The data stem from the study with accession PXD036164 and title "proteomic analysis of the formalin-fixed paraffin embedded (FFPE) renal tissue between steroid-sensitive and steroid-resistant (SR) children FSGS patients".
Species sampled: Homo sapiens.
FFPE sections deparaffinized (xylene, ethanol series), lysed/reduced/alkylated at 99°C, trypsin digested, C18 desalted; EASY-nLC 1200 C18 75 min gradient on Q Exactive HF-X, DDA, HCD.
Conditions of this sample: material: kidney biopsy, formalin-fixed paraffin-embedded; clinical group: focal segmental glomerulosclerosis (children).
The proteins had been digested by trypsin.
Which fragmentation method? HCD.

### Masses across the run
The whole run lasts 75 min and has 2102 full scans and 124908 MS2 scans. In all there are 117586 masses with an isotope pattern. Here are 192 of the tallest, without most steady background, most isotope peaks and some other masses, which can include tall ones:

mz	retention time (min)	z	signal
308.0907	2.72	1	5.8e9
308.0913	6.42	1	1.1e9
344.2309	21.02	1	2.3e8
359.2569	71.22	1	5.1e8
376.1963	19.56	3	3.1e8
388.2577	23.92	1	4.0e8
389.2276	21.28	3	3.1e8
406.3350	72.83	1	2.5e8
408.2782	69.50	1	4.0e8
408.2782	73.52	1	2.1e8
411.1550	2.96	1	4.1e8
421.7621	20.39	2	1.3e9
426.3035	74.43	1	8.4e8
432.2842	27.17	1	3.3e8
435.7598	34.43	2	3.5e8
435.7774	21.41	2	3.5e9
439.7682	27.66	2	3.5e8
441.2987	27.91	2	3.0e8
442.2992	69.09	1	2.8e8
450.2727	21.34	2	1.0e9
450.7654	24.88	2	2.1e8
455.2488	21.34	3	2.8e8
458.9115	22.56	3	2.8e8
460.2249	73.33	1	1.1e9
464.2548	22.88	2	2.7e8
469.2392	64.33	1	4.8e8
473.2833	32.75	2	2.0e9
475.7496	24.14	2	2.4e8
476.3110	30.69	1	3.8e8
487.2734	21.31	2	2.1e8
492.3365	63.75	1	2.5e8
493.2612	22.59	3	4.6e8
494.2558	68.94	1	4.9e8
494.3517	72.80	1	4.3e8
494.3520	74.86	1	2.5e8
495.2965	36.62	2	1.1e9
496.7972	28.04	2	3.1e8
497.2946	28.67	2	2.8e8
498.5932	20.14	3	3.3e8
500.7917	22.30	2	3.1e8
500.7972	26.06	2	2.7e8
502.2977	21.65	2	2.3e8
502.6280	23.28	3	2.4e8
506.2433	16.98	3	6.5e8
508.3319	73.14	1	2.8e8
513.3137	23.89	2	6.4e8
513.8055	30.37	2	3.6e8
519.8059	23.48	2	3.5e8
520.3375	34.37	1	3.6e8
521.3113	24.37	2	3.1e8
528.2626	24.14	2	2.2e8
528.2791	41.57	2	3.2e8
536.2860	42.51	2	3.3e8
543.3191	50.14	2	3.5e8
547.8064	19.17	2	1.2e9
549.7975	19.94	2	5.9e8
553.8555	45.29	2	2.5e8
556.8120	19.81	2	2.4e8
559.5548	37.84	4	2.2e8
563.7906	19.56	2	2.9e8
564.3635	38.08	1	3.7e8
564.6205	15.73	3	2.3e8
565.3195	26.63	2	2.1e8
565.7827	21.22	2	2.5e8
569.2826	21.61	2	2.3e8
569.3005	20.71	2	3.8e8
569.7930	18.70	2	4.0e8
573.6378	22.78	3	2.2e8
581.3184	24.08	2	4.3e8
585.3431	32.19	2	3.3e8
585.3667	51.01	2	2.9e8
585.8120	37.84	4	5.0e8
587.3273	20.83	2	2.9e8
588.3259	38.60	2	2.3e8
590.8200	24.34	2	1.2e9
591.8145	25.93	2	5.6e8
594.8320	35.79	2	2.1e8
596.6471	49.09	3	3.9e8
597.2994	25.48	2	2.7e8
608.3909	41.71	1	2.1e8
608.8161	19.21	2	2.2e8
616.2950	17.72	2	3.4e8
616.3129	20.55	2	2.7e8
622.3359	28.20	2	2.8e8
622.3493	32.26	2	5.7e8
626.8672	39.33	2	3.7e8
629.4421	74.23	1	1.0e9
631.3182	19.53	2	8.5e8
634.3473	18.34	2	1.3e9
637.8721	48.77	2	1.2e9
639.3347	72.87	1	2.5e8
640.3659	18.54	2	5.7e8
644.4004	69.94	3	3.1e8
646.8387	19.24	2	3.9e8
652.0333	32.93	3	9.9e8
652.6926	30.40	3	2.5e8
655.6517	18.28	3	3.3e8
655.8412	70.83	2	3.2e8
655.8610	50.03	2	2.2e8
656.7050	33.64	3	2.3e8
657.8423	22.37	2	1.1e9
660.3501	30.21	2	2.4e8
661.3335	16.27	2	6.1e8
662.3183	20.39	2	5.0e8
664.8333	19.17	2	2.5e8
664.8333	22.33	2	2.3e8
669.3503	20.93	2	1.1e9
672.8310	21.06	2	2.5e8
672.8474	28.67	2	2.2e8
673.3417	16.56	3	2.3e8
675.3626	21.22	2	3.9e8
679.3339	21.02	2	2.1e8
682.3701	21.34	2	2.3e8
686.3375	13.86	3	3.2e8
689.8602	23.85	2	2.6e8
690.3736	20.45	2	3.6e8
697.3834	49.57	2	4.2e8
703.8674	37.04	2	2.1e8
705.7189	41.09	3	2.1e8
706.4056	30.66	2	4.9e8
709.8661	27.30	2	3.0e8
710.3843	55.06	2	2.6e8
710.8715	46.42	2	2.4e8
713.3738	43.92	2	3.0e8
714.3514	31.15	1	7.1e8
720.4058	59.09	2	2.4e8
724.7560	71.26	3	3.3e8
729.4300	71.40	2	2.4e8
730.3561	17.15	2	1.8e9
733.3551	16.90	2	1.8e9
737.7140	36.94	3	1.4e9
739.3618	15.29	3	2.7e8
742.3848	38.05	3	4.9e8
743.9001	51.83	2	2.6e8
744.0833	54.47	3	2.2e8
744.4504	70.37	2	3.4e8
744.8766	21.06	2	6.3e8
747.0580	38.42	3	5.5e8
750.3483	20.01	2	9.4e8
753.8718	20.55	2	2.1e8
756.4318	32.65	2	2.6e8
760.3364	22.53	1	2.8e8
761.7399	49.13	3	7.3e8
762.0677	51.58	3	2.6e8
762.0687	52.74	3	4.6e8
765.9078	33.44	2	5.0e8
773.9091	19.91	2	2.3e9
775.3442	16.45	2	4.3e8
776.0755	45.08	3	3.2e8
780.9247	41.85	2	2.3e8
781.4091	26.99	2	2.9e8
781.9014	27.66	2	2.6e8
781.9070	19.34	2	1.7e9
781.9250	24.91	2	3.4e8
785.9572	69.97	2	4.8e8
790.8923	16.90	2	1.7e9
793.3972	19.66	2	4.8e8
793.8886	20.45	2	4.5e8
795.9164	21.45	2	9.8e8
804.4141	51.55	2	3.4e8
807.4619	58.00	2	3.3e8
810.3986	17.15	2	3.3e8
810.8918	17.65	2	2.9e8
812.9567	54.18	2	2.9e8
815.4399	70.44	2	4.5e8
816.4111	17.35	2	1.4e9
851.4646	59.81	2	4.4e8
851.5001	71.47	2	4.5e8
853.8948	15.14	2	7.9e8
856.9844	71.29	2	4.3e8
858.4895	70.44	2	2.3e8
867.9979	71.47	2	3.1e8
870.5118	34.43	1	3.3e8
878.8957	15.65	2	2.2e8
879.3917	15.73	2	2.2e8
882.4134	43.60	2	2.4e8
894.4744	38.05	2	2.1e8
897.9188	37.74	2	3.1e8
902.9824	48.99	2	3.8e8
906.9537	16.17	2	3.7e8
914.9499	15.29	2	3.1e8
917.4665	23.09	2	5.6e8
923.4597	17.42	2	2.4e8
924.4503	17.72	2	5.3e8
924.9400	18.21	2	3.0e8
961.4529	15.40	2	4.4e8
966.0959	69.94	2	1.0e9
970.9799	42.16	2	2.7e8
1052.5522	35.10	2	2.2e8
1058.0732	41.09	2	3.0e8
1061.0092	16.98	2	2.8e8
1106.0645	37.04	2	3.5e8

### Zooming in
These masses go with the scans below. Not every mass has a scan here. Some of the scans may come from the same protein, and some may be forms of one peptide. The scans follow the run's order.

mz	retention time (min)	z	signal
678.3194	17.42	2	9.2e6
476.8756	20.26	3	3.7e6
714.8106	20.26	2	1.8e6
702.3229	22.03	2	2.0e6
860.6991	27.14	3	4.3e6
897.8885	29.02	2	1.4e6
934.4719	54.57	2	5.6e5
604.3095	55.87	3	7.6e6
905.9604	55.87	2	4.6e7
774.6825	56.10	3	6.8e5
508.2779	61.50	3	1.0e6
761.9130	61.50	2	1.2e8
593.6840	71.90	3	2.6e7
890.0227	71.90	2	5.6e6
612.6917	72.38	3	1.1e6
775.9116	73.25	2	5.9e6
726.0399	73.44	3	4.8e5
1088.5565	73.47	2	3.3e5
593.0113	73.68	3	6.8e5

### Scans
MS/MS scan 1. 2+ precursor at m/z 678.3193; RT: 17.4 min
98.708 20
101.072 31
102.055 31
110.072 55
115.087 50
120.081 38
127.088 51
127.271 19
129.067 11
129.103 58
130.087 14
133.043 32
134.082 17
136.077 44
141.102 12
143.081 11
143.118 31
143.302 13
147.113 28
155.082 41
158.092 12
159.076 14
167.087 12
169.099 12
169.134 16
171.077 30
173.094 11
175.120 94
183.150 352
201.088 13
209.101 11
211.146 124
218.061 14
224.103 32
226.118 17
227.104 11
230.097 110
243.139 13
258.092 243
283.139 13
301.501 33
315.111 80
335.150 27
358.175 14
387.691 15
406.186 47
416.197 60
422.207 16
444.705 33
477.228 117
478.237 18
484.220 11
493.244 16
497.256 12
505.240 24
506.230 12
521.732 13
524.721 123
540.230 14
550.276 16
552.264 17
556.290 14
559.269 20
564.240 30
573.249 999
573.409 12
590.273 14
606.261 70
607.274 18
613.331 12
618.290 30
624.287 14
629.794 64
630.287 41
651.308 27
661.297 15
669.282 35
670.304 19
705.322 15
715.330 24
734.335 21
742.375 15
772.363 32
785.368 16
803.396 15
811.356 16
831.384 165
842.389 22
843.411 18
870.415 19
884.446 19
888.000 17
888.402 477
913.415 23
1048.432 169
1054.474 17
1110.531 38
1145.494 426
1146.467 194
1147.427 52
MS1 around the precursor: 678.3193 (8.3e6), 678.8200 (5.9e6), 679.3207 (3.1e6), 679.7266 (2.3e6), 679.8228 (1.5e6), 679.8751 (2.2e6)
What it could be:
1. PLPC[Carbamidomethyl]GPQEAAC[Carbamidomethyl]R 0.99
Explained peaks: Q immonium at 101.072; E immonium at 102.055; internal-GP-CO at 127.088; C(cam) immonium at 133.043; internal-GP at 155.082; y1-NH3 at 158.092; internal-EA-CO at 173.094; y1 at 175.120; a2 at 183.150; internal-EA at 201.088; b2 at 211.146; internal-C[Carbamidomethyl]G at 218.061; internal-PC[Carbamidomethyl]-CO at 230.097; internal-PC[Carbamidomethyl] at 258.092; y2 at 335.150; y3 at 406.186; y7^2 at 416.197; y8^2 at 444.705; y4 at 477.228; y9^2 at 524.721; internal-PC[Carbamidomethyl]GPQ at 540.230; y10-H2O^2 at 564.240; y10^2 at 573.249; y5 at 606.261; y11^2 at 629.794; y6 at 734.335; y7 at 831.384; y8 at 888.402; y9 at 1048.432; y10 at 1145.494

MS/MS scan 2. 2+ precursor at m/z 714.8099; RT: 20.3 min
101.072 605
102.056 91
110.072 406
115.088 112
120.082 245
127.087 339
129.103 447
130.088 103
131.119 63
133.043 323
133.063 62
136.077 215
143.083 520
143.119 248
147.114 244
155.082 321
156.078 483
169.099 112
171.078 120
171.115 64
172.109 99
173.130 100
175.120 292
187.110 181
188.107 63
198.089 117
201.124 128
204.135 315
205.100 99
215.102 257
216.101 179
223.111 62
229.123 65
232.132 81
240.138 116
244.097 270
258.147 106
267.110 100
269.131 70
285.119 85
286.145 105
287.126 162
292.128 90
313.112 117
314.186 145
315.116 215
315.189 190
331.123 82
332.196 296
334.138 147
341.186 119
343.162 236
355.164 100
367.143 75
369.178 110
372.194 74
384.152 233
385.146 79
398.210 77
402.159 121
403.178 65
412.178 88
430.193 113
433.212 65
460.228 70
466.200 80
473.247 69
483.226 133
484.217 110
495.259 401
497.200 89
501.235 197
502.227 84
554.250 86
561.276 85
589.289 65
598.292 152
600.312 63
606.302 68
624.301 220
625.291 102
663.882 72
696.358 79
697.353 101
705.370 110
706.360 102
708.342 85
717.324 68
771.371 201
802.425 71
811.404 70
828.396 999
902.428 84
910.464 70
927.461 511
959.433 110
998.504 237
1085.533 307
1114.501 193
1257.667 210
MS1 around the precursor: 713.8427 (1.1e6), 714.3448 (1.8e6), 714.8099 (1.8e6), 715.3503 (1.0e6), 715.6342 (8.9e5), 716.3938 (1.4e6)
What it could be:
1. GPC[Carbamidomethyl]PDGHFYLEH 0.90
Explained peaks: E immonium at 102.056; H immonium at 110.072; F immonium at 120.082; a2 at 127.087; C(cam) immonium at 133.043; Y immonium at 136.077; b2 at 155.082; y1 at 156.078; y2-H2O at 267.110; y2 at 285.119; b3 at 315.116; y3 at 398.210; y4 at 561.276; y5 at 708.342; y7 at 902.428; y9 at 1114.501

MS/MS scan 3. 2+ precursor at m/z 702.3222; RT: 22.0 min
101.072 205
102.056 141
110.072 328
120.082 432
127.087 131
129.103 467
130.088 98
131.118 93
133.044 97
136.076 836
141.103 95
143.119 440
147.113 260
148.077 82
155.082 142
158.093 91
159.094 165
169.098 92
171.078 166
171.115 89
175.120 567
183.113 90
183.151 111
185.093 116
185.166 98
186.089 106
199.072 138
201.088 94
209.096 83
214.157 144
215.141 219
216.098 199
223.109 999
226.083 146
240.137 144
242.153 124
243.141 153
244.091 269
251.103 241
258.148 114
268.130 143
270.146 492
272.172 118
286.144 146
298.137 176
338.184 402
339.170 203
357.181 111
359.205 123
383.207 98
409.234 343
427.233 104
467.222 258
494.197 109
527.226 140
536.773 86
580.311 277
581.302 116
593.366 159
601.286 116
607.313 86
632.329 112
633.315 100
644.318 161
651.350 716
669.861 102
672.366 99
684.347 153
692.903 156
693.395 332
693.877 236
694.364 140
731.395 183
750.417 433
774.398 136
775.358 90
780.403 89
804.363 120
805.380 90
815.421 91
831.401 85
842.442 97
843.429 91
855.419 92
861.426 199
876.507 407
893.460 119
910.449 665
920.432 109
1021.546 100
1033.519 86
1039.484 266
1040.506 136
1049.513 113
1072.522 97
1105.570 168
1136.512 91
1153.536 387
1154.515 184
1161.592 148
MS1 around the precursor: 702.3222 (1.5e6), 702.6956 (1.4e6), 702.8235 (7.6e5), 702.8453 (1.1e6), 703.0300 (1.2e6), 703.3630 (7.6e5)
What it could be:
1. SYNEC[Carbamidomethyl]VALEYR 0.99
Explained peaks: E immonium at 102.056; C(cam) immonium at 133.044; Y immonium at 136.076; y1-NH3 at 158.093; y1 at 175.120; a2 at 223.109; b2 at 251.103; y2 at 338.184; y3 at 467.222; y4 at 580.311; y5 at 651.350; y6 at 750.417; y7 at 910.449; y8 at 1039.484; y9-NH3 at 1136.512; y9 at 1153.536

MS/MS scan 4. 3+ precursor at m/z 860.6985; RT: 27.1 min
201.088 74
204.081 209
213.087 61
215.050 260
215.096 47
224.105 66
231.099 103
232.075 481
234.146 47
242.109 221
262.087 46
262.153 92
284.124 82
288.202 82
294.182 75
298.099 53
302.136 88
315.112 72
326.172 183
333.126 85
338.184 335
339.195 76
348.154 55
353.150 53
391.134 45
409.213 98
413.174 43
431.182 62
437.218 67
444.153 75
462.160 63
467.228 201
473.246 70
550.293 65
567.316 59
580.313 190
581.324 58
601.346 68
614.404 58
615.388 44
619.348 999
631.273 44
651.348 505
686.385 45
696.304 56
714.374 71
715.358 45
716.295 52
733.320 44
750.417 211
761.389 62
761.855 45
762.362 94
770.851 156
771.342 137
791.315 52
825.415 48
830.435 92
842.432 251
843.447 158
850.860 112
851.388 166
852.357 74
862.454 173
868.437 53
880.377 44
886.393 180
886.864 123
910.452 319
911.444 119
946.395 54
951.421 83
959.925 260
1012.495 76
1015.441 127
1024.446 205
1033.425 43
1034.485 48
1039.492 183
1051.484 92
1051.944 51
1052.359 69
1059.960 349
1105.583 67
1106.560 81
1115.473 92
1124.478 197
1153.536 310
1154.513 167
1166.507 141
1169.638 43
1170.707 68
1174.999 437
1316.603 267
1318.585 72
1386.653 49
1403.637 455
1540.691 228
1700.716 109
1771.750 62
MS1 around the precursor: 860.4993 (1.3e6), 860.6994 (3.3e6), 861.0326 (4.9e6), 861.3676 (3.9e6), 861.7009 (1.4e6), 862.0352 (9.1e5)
Against scan 3, this peptide measures about 1176.44 Da heavier. The peaks in common include that scan's y2, y3, y4, y5, y6, y7, y8 and y9.
What it could be:
1. AC[Carbamidomethyl]TEAEFAC[Carbamidomethyl]HSYNEC[Carbamidomethyl]VALEYR 0.99
Explained peaks: internal-EA at 201.088; a2 at 204.081; internal-TE-H2O at 213.087; internal-TE at 231.099; b2 at 232.075; internal-C[Carbamidomethyl]T at 262.087; internal-TEA-H2O at 284.124; internal-C[Carbamidomethyl]H at 298.099; internal-TEA at 302.136; b3-H2O at 315.112; y5^2 at 326.172; b3 at 333.126; y2 at 338.184; internal-TEAE at 431.182; b4-H2O at 444.153; b4 at 462.160; y3 at 467.228; y4 at 580.313; y5 at 651.348; y6 at 750.417; y12-H2O^2 at 761.855; y12^2 at 770.851; b7-H2O at 791.315; y13^2 at 850.860; y14^2 at 886.393; y7 at 910.452; y15^2 at 959.925; y16-H2O^2 at 1015.441; y16^2 at 1024.446; y8 at 1039.492; y17^2 at 1059.960; y18-H2O^2 at 1115.473; y18^2 at 1124.478; y9 at 1153.536; y19-NH3^2 at 1166.507; y19^2 at 1174.999; y10 at 1316.603; y11 at 1403.637; y12 at 1540.691; y13 at 1700.716; y14 at 1771.750

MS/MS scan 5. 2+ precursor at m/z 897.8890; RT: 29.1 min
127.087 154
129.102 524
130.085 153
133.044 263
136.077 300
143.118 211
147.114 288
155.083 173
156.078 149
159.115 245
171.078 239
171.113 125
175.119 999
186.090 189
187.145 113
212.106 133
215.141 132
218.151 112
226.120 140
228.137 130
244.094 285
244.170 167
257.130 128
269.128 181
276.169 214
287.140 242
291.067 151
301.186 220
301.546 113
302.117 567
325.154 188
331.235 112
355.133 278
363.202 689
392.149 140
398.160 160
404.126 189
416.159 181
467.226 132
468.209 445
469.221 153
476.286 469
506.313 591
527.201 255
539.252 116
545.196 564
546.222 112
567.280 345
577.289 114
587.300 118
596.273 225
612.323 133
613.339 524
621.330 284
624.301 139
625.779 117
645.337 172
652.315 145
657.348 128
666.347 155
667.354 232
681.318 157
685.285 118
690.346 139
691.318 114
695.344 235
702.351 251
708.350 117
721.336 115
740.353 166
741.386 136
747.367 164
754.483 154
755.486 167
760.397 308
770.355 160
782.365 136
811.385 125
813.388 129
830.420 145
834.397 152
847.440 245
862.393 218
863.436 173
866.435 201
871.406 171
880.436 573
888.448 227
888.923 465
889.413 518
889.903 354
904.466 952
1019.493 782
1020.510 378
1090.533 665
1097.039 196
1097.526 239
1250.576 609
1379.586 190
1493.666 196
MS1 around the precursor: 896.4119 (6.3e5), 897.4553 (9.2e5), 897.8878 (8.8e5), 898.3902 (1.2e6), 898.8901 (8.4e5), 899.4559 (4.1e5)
What it could be:
1. [Formyl]-LC[Carbamidomethyl]NEC[Carbamidomethyl]ADGSFHLSTR 0.90
Explained peaks: C(cam) immonium at 133.044; y1 at 175.119; internal-ADG at 244.094; y2 at 276.169; b2 at 302.117; y3 at 363.202; internal-C[Carbamidomethyl]NE at 404.126; b3 at 416.159; y4 at 476.286; b4-H2O at 527.201; b4 at 545.196; y5 at 613.339; y11^2 at 625.779; y6 at 760.397; y7-NH3 at 830.420; y7 at 847.440; y8 at 904.466; y9 at 1019.493; y10 at 1090.533; y11 at 1250.576; y12 at 1379.586; y13 at 1493.666

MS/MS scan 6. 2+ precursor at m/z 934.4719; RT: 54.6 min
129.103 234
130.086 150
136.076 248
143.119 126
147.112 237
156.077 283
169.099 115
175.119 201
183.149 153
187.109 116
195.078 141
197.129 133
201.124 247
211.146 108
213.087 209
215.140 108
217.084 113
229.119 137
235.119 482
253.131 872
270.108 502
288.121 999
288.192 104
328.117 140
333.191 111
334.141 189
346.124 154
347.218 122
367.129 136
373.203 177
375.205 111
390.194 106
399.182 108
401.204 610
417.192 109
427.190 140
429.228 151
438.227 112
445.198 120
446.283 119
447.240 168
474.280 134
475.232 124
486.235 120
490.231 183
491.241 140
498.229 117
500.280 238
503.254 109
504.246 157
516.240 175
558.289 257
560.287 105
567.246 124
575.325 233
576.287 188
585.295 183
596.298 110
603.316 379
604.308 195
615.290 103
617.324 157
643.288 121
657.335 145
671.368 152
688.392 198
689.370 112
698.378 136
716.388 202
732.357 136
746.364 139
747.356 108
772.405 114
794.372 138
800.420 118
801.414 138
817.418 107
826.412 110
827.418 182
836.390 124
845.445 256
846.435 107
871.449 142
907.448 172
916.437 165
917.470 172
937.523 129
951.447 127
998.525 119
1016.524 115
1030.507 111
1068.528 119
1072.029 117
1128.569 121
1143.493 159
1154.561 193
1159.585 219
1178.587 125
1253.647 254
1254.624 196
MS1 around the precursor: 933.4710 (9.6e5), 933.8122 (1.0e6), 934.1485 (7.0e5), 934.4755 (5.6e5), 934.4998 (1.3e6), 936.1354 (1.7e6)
What it could be:
1. EVSEAVVDTLESE[Carbamidomethyl]YLK 0.15
2. EVSEAVVDTLE[Carbamidomethyl]SEYLK 0.10
3. EVSEAVVD[Carbamidomethyl]TLESEYLK 0.10
4. something unlisted 0.65
Explained peaks (best match): y1-H2O at 129.103; y1-NH3 at 130.086; Y immonium at 136.076; y1 at 147.112; a2 at 201.124; b2 at 229.119; b4-H2O at 427.190; b4 at 445.198; b5-H2O at 498.229; b5 at 516.240; b6 at 615.290; y9 at 1154.561; y10 at 1253.647

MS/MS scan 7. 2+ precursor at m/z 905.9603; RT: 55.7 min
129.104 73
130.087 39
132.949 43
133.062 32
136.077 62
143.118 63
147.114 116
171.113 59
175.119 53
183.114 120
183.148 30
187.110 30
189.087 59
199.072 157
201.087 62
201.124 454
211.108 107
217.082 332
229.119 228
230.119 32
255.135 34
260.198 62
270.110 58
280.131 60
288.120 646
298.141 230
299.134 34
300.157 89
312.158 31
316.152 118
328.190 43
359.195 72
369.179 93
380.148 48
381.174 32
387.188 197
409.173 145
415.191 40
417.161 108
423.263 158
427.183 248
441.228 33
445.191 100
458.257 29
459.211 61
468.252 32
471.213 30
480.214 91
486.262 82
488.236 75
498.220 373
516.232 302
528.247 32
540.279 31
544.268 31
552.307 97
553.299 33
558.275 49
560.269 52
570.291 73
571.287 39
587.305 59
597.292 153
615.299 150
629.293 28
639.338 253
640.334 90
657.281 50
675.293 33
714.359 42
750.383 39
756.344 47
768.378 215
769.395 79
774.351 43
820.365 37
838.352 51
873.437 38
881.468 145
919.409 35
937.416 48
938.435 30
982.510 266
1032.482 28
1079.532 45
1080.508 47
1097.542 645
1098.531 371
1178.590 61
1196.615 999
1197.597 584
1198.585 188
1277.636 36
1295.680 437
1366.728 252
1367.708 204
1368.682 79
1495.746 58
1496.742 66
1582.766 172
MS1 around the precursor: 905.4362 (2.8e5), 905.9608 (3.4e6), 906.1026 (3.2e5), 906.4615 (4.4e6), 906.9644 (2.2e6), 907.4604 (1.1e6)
What it could be:
1. EVSEAVVDTLESEYLK 0.99
Explained peaks: y1-H2O at 129.104; y1-NH3 at 130.087; Y immonium at 136.077; internal-AV-CO at 143.118; y1 at 147.114; internal-AV at 171.113; internal-VS at 187.110; internal-SE-CO at 189.087; internal-SE-H2O at 199.072; internal-EA at 201.087; a2 at 201.124; b2-H2O at 211.108; internal-SE at 217.082; b2 at 229.119; y2 at 260.198; internal-SEA-H2O at 270.110; internal-SEA at 288.120; b3-H2O at 298.141; internal-EAV at 300.157; b3 at 316.152; internal-SEY at 380.148; internal-VSEA at 387.188; y3 at 423.263; b4-H2O at 427.183; b4 at 445.191; internal-DTLE at 459.211; a5 at 488.236; b5-H2O at 498.220; b5 at 516.232; y4 at 552.307; a6 at 587.305; b6-H2O at 597.292; b6 at 615.299; y5 at 639.338; b7 at 714.359; y6 at 768.378; y7 at 881.468; y8 at 982.510; y9-H2O at 1079.532; y9-NH3 at 1080.508; y9 at 1097.542; y10-H2O at 1178.590; y10 at 1196.615; y11 at 1295.680; y12 at 1366.728; y13 at 1495.746; y13 isotope at 1496.742; y14 at 1582.766

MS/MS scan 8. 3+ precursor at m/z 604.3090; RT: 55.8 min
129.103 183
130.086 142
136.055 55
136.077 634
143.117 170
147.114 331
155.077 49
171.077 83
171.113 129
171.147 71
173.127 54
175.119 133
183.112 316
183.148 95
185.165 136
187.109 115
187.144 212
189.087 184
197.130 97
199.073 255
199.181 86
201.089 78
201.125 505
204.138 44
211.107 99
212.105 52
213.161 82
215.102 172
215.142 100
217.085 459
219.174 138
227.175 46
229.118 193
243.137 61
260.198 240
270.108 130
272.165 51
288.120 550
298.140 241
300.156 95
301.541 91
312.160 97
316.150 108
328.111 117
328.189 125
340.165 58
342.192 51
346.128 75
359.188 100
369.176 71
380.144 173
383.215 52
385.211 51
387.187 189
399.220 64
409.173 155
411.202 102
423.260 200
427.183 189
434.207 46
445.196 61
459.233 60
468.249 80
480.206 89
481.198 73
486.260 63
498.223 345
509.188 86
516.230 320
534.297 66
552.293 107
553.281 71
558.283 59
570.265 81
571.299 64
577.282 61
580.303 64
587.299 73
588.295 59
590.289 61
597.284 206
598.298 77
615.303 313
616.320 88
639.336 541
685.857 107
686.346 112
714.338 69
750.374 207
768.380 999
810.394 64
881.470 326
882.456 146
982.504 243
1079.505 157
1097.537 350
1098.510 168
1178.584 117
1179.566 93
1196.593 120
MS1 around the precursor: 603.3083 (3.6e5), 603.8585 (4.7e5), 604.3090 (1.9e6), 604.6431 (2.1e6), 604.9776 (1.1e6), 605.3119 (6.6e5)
The same neutral mass as scan 7, in a different charge state and at about the same time. The peaks in common include scan 7's y2, y3, y5, y6, y7, y8, y9 and y10.
What it could be:
1. EVSEAVVDTLESEYLK 0.99
Explained peaks: y1-H2O at 129.103; y1-NH3 at 130.086; Y immonium at 136.077; internal-AV-CO at 143.117; y1 at 147.114; internal-AV at 171.113; internal-VS at 187.109; internal-EA at 201.089; a2 at 201.125; b2-H2O at 211.107; internal-VD at 215.102; b2 at 229.118; internal-LE at 243.137; y2 at 260.198; internal-SEA-H2O at 270.108; internal-SEA at 288.120; b3-H2O at 298.140; internal-EAV at 300.156; b3 at 316.150; internal-SEY at 380.144; internal-AVVD at 385.211; internal-VSEA at 387.187; y3 at 423.260; b4-H2O at 427.183; b4 at 445.196; b5-H2O at 498.223; internal-ESEY at 509.188; b5 at 516.230; y4-H2O at 534.297; y4 at 552.293; y10-NH3^2 at 590.289; b6-H2O at 597.284; precursor-H2O^3 at 598.298; b6 at 615.303; y5 at 639.336; y6-H2O at 750.374; y6 at 768.380; y7 at 881.470; y8 at 982.504; y9 at 1097.537; y10-H2O at 1178.584; y10-NH3 at 1179.566; y10 at 1196.593

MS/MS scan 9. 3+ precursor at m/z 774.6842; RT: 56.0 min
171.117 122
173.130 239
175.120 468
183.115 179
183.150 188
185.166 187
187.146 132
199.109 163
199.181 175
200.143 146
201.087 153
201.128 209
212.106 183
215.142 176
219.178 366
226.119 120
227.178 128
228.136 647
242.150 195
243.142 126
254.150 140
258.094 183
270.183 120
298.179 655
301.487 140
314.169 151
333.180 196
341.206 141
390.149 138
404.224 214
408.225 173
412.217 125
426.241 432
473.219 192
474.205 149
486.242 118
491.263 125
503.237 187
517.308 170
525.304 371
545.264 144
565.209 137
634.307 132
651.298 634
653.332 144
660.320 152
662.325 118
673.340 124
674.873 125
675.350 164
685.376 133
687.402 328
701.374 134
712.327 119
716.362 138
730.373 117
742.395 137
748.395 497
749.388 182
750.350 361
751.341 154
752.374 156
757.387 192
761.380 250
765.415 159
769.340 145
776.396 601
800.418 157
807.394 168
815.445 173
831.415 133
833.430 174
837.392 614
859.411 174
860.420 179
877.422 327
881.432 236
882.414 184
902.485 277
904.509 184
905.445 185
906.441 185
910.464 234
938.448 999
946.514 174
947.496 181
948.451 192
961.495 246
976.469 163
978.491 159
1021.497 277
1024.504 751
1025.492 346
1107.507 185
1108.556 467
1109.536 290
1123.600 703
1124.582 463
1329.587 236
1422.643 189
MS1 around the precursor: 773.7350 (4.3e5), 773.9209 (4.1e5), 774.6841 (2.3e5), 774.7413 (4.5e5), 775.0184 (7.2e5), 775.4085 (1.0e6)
What it could be:
1. SAAC[Carbamidomethyl]LPC[Carbamidomethyl]FC[Carbamidomethyl]FGITSVC[Carbamidomethyl]QSTR 0.90
Explained peaks: y1 at 175.120; b3-H2O at 212.106; b4 at 390.149; y4 at 491.263; b5 at 503.237; y5 at 651.298; y7 at 837.392; y8 at 938.448; y10 at 1108.556

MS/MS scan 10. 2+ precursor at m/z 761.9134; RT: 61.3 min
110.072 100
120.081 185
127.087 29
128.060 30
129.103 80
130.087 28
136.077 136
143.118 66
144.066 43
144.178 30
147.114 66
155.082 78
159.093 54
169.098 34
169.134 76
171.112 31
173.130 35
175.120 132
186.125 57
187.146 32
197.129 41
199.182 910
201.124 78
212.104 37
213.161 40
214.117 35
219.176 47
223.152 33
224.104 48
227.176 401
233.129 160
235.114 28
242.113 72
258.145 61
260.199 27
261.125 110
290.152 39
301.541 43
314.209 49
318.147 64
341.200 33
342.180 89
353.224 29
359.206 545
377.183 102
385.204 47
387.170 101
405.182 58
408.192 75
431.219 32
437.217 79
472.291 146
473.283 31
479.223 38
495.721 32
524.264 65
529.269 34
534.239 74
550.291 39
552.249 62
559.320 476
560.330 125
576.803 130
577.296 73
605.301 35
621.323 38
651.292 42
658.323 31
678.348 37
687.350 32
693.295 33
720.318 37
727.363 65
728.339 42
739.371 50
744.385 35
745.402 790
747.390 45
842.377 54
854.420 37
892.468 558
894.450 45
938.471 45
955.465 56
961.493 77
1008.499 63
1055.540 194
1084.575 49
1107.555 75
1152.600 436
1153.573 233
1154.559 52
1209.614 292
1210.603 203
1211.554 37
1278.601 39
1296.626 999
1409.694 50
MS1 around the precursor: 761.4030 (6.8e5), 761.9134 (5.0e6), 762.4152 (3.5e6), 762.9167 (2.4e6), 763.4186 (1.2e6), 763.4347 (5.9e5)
What it could be:
1. LLSGPYFWSLPSR 0.99
Explained peaks: F immonium at 120.081; internal-GP-CO at 127.087; Y immonium at 136.077; internal-GP at 155.082; W immonium at 159.093; internal-LS-CO at 173.130; y1 at 175.120; a2 at 199.182; internal-LS at 201.124; internal-SGP-H2O at 224.104; b2 at 227.176; internal-PY-CO at 233.129; internal-SGP at 242.113; internal-LSG at 258.145; internal-PY at 261.125; b3 at 314.209; internal-GPY at 318.147; y3-H2O at 341.200; y3-NH3 at 342.180; b4-H2O at 353.224; y3 at 359.206; internal-SGPY at 405.182; internal-PYF at 408.192; y4 at 472.291; y5 at 559.320; y9^2 at 576.803; y10^2 at 605.301; y6 at 745.402; y7 at 892.468; y8 at 1055.540; y9 at 1152.600; y10 at 1209.614; y11 at 1296.626; y12 at 1409.694

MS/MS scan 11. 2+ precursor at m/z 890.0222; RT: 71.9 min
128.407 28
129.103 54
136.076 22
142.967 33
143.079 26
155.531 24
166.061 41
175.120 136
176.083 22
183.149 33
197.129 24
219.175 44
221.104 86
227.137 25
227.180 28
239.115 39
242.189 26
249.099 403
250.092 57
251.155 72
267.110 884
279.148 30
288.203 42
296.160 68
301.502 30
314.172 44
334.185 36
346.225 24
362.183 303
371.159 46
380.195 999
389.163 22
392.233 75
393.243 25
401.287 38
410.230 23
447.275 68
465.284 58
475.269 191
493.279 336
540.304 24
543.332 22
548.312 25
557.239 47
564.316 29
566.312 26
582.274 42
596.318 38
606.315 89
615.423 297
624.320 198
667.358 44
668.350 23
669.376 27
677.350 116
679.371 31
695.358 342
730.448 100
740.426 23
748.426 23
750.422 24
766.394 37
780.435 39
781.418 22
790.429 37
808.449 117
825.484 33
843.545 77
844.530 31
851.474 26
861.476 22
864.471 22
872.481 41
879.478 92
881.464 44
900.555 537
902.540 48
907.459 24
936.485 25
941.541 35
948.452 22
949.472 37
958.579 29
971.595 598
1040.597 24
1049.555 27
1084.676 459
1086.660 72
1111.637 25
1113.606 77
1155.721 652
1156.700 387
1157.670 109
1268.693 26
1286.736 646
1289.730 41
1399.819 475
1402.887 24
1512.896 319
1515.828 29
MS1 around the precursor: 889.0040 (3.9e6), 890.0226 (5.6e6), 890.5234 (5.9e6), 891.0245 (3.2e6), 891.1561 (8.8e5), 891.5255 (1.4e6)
What it could be:
1. EHLLMALAGIDTLLIR 0.99
Explained peaks: y1 at 175.120; a2 at 239.115; b2-H2O at 249.099; b2 at 267.110; y2 at 288.203; b3-H2O at 362.183; b3 at 380.195; y3 at 401.287; a4 at 465.284; b4-H2O at 475.269; b4 at 493.279; b5-H2O at 606.315; y5 at 615.423; b5 at 624.320; a6 at 667.358; b6-H2O at 677.350; b6 at 695.358; y6 at 730.448; b7-H2O at 790.429; b7 at 808.449; y15^2 at 825.484; y7 at 843.545; b8-H2O at 861.476; b8 at 879.478; y8 at 900.555; b9 at 936.485; y9 at 971.595; y10 at 1084.676; y11 at 1155.721; y12 at 1286.736; y13 at 1399.819

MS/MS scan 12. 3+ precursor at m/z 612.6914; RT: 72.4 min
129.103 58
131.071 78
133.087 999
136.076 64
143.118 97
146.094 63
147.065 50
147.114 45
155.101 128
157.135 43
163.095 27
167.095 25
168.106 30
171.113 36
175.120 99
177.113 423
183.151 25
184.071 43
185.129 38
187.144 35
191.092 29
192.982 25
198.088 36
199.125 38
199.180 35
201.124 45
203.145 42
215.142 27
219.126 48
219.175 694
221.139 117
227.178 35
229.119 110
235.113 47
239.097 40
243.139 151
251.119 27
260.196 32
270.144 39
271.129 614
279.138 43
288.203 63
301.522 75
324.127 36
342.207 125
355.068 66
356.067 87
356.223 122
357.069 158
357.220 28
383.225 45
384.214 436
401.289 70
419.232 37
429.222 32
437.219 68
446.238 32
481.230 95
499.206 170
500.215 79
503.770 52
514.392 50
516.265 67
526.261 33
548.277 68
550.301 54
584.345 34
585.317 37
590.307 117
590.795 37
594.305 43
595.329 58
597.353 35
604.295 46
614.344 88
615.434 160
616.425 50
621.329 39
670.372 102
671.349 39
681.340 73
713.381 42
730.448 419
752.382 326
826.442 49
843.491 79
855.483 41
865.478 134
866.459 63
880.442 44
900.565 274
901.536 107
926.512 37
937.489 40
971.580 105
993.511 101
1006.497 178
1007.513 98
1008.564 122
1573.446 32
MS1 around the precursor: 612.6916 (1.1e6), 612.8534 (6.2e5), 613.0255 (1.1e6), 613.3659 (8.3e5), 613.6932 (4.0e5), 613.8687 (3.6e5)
What it could be:
1. EH[Carbamidomethyl]LLMALAGIDTLLIR 0.45
2. [Carbamidomethyl]-EHLLMALAGIDTLLIR 0.25
3. something unlisted 0.30
Explained peaks (best match): y1 at 175.120; y2 at 288.203; b2 at 324.127; y6-NH3^2 at 357.220; y3 at 401.289; b3 at 437.219; b4 at 550.301; b5 at 681.340; y6 at 730.448; b6 at 752.382; y8 at 900.565; y9 at 971.580; b9 at 993.511

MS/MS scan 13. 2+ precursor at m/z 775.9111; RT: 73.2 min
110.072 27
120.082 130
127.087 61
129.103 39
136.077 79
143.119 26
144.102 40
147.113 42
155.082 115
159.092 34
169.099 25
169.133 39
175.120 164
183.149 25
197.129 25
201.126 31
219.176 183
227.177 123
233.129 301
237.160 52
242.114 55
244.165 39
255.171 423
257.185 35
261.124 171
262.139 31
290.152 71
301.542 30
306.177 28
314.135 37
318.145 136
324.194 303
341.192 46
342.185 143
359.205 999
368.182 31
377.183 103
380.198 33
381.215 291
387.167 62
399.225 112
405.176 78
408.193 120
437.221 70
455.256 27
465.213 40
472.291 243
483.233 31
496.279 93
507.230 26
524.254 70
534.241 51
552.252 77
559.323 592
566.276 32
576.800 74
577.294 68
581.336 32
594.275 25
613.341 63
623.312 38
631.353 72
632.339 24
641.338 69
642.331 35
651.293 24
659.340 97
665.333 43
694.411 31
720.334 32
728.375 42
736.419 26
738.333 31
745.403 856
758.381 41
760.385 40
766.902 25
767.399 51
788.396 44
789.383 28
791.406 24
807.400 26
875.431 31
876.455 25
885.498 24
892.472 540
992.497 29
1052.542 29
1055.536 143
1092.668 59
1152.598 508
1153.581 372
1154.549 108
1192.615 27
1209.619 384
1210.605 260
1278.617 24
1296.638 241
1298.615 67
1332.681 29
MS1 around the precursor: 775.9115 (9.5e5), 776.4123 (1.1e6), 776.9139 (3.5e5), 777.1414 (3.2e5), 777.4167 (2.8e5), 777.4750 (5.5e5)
Against scan 10, the neutral mass is about 28.00 Da heavier. Recurring here: that scan's y5, y6, y7, y8, y9, y9^2, y10 and y11. Moved by the same mass: scan 10's b2 to 255.171.
What it could be:
1. [Formyl]-LLSGPYFWSLPSR 0.85
2. something unlisted 0.15
Explained peaks: F immonium at 120.082; internal-GP-CO at 127.087; Y immonium at 136.077; internal-GP at 155.082; W immonium at 159.092; y1 at 175.120; internal-LS at 201.126; a2 at 227.177; internal-PY-CO at 233.129; b2-H2O at 237.160; internal-SGP at 242.114; b2 at 255.171; internal-PY at 261.124; internal-GPY at 318.145; b3-H2O at 324.194; y3-H2O at 341.192; y3 at 359.205; b4-H2O at 381.215; b4 at 399.225; internal-SGPY at 405.176; internal-PYF at 408.193; internal-GPYF at 465.213; y4 at 472.291; b5 at 496.279; y5 at 559.323; y9^2 at 576.800; internal-PYFW at 594.275; a6 at 631.353; b6-H2O at 641.338; b6 at 659.340; y6-NH3 at 728.375; y6 at 745.403; precursor-H2O^2 at 766.902; precursor-NH3^2 at 767.399; b7-H2O at 788.396; y7 at 892.472; b8 at 992.497; y8 at 1055.536; y9 at 1152.598; b10 at 1192.615; y10 at 1209.619; y11 at 1296.638

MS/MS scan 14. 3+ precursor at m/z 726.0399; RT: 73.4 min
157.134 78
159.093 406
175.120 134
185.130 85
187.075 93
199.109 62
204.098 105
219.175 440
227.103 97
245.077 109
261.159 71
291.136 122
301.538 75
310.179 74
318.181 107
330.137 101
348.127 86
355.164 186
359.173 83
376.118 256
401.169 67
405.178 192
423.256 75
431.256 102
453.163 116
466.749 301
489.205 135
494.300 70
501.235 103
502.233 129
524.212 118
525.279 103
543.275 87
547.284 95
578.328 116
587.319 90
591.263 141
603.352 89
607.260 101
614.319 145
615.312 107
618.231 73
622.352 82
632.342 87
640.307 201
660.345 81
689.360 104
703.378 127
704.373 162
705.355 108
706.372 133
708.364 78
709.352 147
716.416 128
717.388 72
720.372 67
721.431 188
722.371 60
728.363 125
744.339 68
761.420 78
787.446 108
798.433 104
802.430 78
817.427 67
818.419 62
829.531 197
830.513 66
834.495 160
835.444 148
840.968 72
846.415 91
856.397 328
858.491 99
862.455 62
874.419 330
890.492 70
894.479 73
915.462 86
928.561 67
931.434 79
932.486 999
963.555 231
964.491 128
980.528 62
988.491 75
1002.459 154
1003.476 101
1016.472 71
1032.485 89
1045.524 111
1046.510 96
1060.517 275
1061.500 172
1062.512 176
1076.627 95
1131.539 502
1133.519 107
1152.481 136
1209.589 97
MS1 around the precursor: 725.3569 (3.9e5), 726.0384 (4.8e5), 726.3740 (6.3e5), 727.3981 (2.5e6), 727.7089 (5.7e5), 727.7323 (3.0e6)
What it could be:
1. [Formyl]-FLVHDSFWALPEQFLGNK 0.80
2. something unlisted 0.20
Explained peaks: W immonium at 159.093; y2 at 261.159; y3 at 318.181; b6-H2O^2 at 355.164; internal-EQF at 405.178; y4 at 431.256; y8^2 at 466.749; internal-PEQF at 502.233; b4 at 525.279; y5 at 578.328; b5 at 640.307; y6-NH3 at 689.360; precursor-NH3^3 at 720.372; y7-H2O at 817.427; y7-NH3 at 818.419; y7 at 835.444; b7-H2O at 856.397; b7 at 874.419; y8-NH3 at 915.462; y8 at 932.486; b8 at 1060.517; b9 at 1131.539

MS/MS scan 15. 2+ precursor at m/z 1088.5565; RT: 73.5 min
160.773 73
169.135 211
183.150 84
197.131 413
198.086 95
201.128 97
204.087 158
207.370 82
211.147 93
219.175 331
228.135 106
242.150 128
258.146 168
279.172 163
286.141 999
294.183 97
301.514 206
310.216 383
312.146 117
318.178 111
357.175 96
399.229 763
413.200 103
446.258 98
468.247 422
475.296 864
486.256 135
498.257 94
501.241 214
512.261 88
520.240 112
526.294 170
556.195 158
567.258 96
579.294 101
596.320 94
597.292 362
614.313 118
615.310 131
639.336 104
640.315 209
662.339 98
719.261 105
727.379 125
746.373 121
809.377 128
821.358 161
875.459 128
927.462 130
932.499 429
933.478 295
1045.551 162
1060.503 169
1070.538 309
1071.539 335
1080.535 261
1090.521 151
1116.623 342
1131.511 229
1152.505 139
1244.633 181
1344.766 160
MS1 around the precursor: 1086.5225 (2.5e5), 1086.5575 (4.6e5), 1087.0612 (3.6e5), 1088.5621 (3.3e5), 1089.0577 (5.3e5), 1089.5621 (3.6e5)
What it could be: no peptide assigned

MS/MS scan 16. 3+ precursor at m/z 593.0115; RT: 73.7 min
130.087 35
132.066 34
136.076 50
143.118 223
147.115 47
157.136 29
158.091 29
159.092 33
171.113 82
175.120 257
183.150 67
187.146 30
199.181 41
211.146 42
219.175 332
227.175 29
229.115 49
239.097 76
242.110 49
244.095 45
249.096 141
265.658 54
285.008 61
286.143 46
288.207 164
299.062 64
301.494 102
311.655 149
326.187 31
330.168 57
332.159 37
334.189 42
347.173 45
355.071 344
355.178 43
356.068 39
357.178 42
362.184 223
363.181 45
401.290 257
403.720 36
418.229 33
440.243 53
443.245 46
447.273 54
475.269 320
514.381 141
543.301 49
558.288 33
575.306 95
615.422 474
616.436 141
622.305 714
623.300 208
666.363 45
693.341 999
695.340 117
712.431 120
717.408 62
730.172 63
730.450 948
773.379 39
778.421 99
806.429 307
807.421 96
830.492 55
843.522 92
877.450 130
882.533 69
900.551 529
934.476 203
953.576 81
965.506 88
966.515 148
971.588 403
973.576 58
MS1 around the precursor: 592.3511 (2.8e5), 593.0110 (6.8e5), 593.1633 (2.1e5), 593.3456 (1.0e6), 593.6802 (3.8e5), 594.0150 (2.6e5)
Compared with scan 11, this peptide measures about 2.02 Da lighter. The peaks in common include that scan's y1, y2, y3, y5, y6, y8 and y9. Moved by the same mass: that scan's b5 to 622.305, b6 to 693.341, b7 to 806.429, b8 to 877.450, b9 to 934.476.
What it could be:
1. E[Dehydrated]HLLM[Oxidation]ALAGIDTLLIR 0.65
2. HE[Dehydrated]LLM[Oxidation]ALAGIDTLLIR 0.20
3. something unlisted 0.15
Explained peaks (best match): internal-GI-CO at 143.118; y1-NH3 at 158.091; internal-GI at 171.113; y1 at 175.120; internal-LL-CO at 199.181; internal-LL at 227.175; b2 at 249.096; internal-GID at 286.143; y2 at 288.207; b5^2 at 311.655; internal-IDT at 330.168; a3 at 334.189; b6^2 at 347.173; internal-AGID at 357.178; b3 at 362.184; y3 at 401.290; b7^2 at 403.720; a4 at 447.273; b4 at 475.269; y4 at 514.381; y5 at 615.422; b5 at 622.305; b6 at 693.341; y6-H2O at 712.431; y6 at 730.450; b7 at 806.429; y7 at 843.522; b8 at 877.450; y8-H2O at 882.533; y8 at 900.551; b9 at 934.476; y9-H2O at 953.576; y9 at 971.588

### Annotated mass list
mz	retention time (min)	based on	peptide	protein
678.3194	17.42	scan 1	PLPC[Carbamidomethyl]GPQEAAC[Carbamidomethyl]R	HSPG2
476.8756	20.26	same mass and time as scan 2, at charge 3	GPC[Carbamidomethyl]PDGHFYLEH	HSPG2
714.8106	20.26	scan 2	GPC[Carbamidomethyl]PDGHFYLEH	HSPG2
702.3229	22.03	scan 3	SYNEC[Carbamidomethyl]VALEYR	HSPG2
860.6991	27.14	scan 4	AC[Carbamidomethyl]TEAEFAC[Carbamidomethyl]HSYNEC[Carbamidomethyl]VALEYR	HSPG2
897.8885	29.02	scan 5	[Formyl]-LC[Carbamidomethyl]NEC[Carbamidomethyl]ADGSFHLSTR	HSPG2
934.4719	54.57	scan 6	EVSEAVVDTLESE[Carbamidomethyl]YLK (only a guess)	HSPG2, if the peptide is right
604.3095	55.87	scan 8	EVSEAVVDTLESEYLK	HSPG2
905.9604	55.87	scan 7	EVSEAVVDTLESEYLK	HSPG2
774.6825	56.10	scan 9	SAAC[Carbamidomethyl]LPC[Carbamidomethyl]FC[Carbamidomethyl]FGITSVC[Carbamidomethyl]QSTR	HSPG2
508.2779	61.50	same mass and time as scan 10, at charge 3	LLSGPYFWSLPSR	HSPG2
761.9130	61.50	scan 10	LLSGPYFWSLPSR	HSPG2
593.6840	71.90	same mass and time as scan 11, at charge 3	EHLLMALAGIDTLLIR	HSPG2
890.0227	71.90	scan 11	EHLLMALAGIDTLLIR	HSPG2
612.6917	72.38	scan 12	EH[Carbamidomethyl]LLMALAGIDTLLIR (only a guess)	HSPG2, if the peptide is right
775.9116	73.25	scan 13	[Formyl]-LLSGPYFWSLPSR	HSPG2
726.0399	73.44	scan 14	[Formyl]-FLVHDSFWALPEQFLGNK (uncertain)	HSPG2, if the peptide is right
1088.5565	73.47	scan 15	unlabelled	-
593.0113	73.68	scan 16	E[Dehydrated]HLLM[Oxidation]ALAGIDTLLIR (uncertain)	HSPG2, if the peptide is right

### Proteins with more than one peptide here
- Scans 1, 2, 3, 4, 5, 7, 8, 9, 10, 11 and 13: 9 peptides of Basement membrane-specific heparan sulfate proteoglycan core protein (HSPG2, P98160). These scans cover residues 110-125, 198-218, 282-293, 503-534, 902-916, 984-996 and 1075-1090 of its 4391 residues. Scans 6, 12, 14 and 16 may belong here too.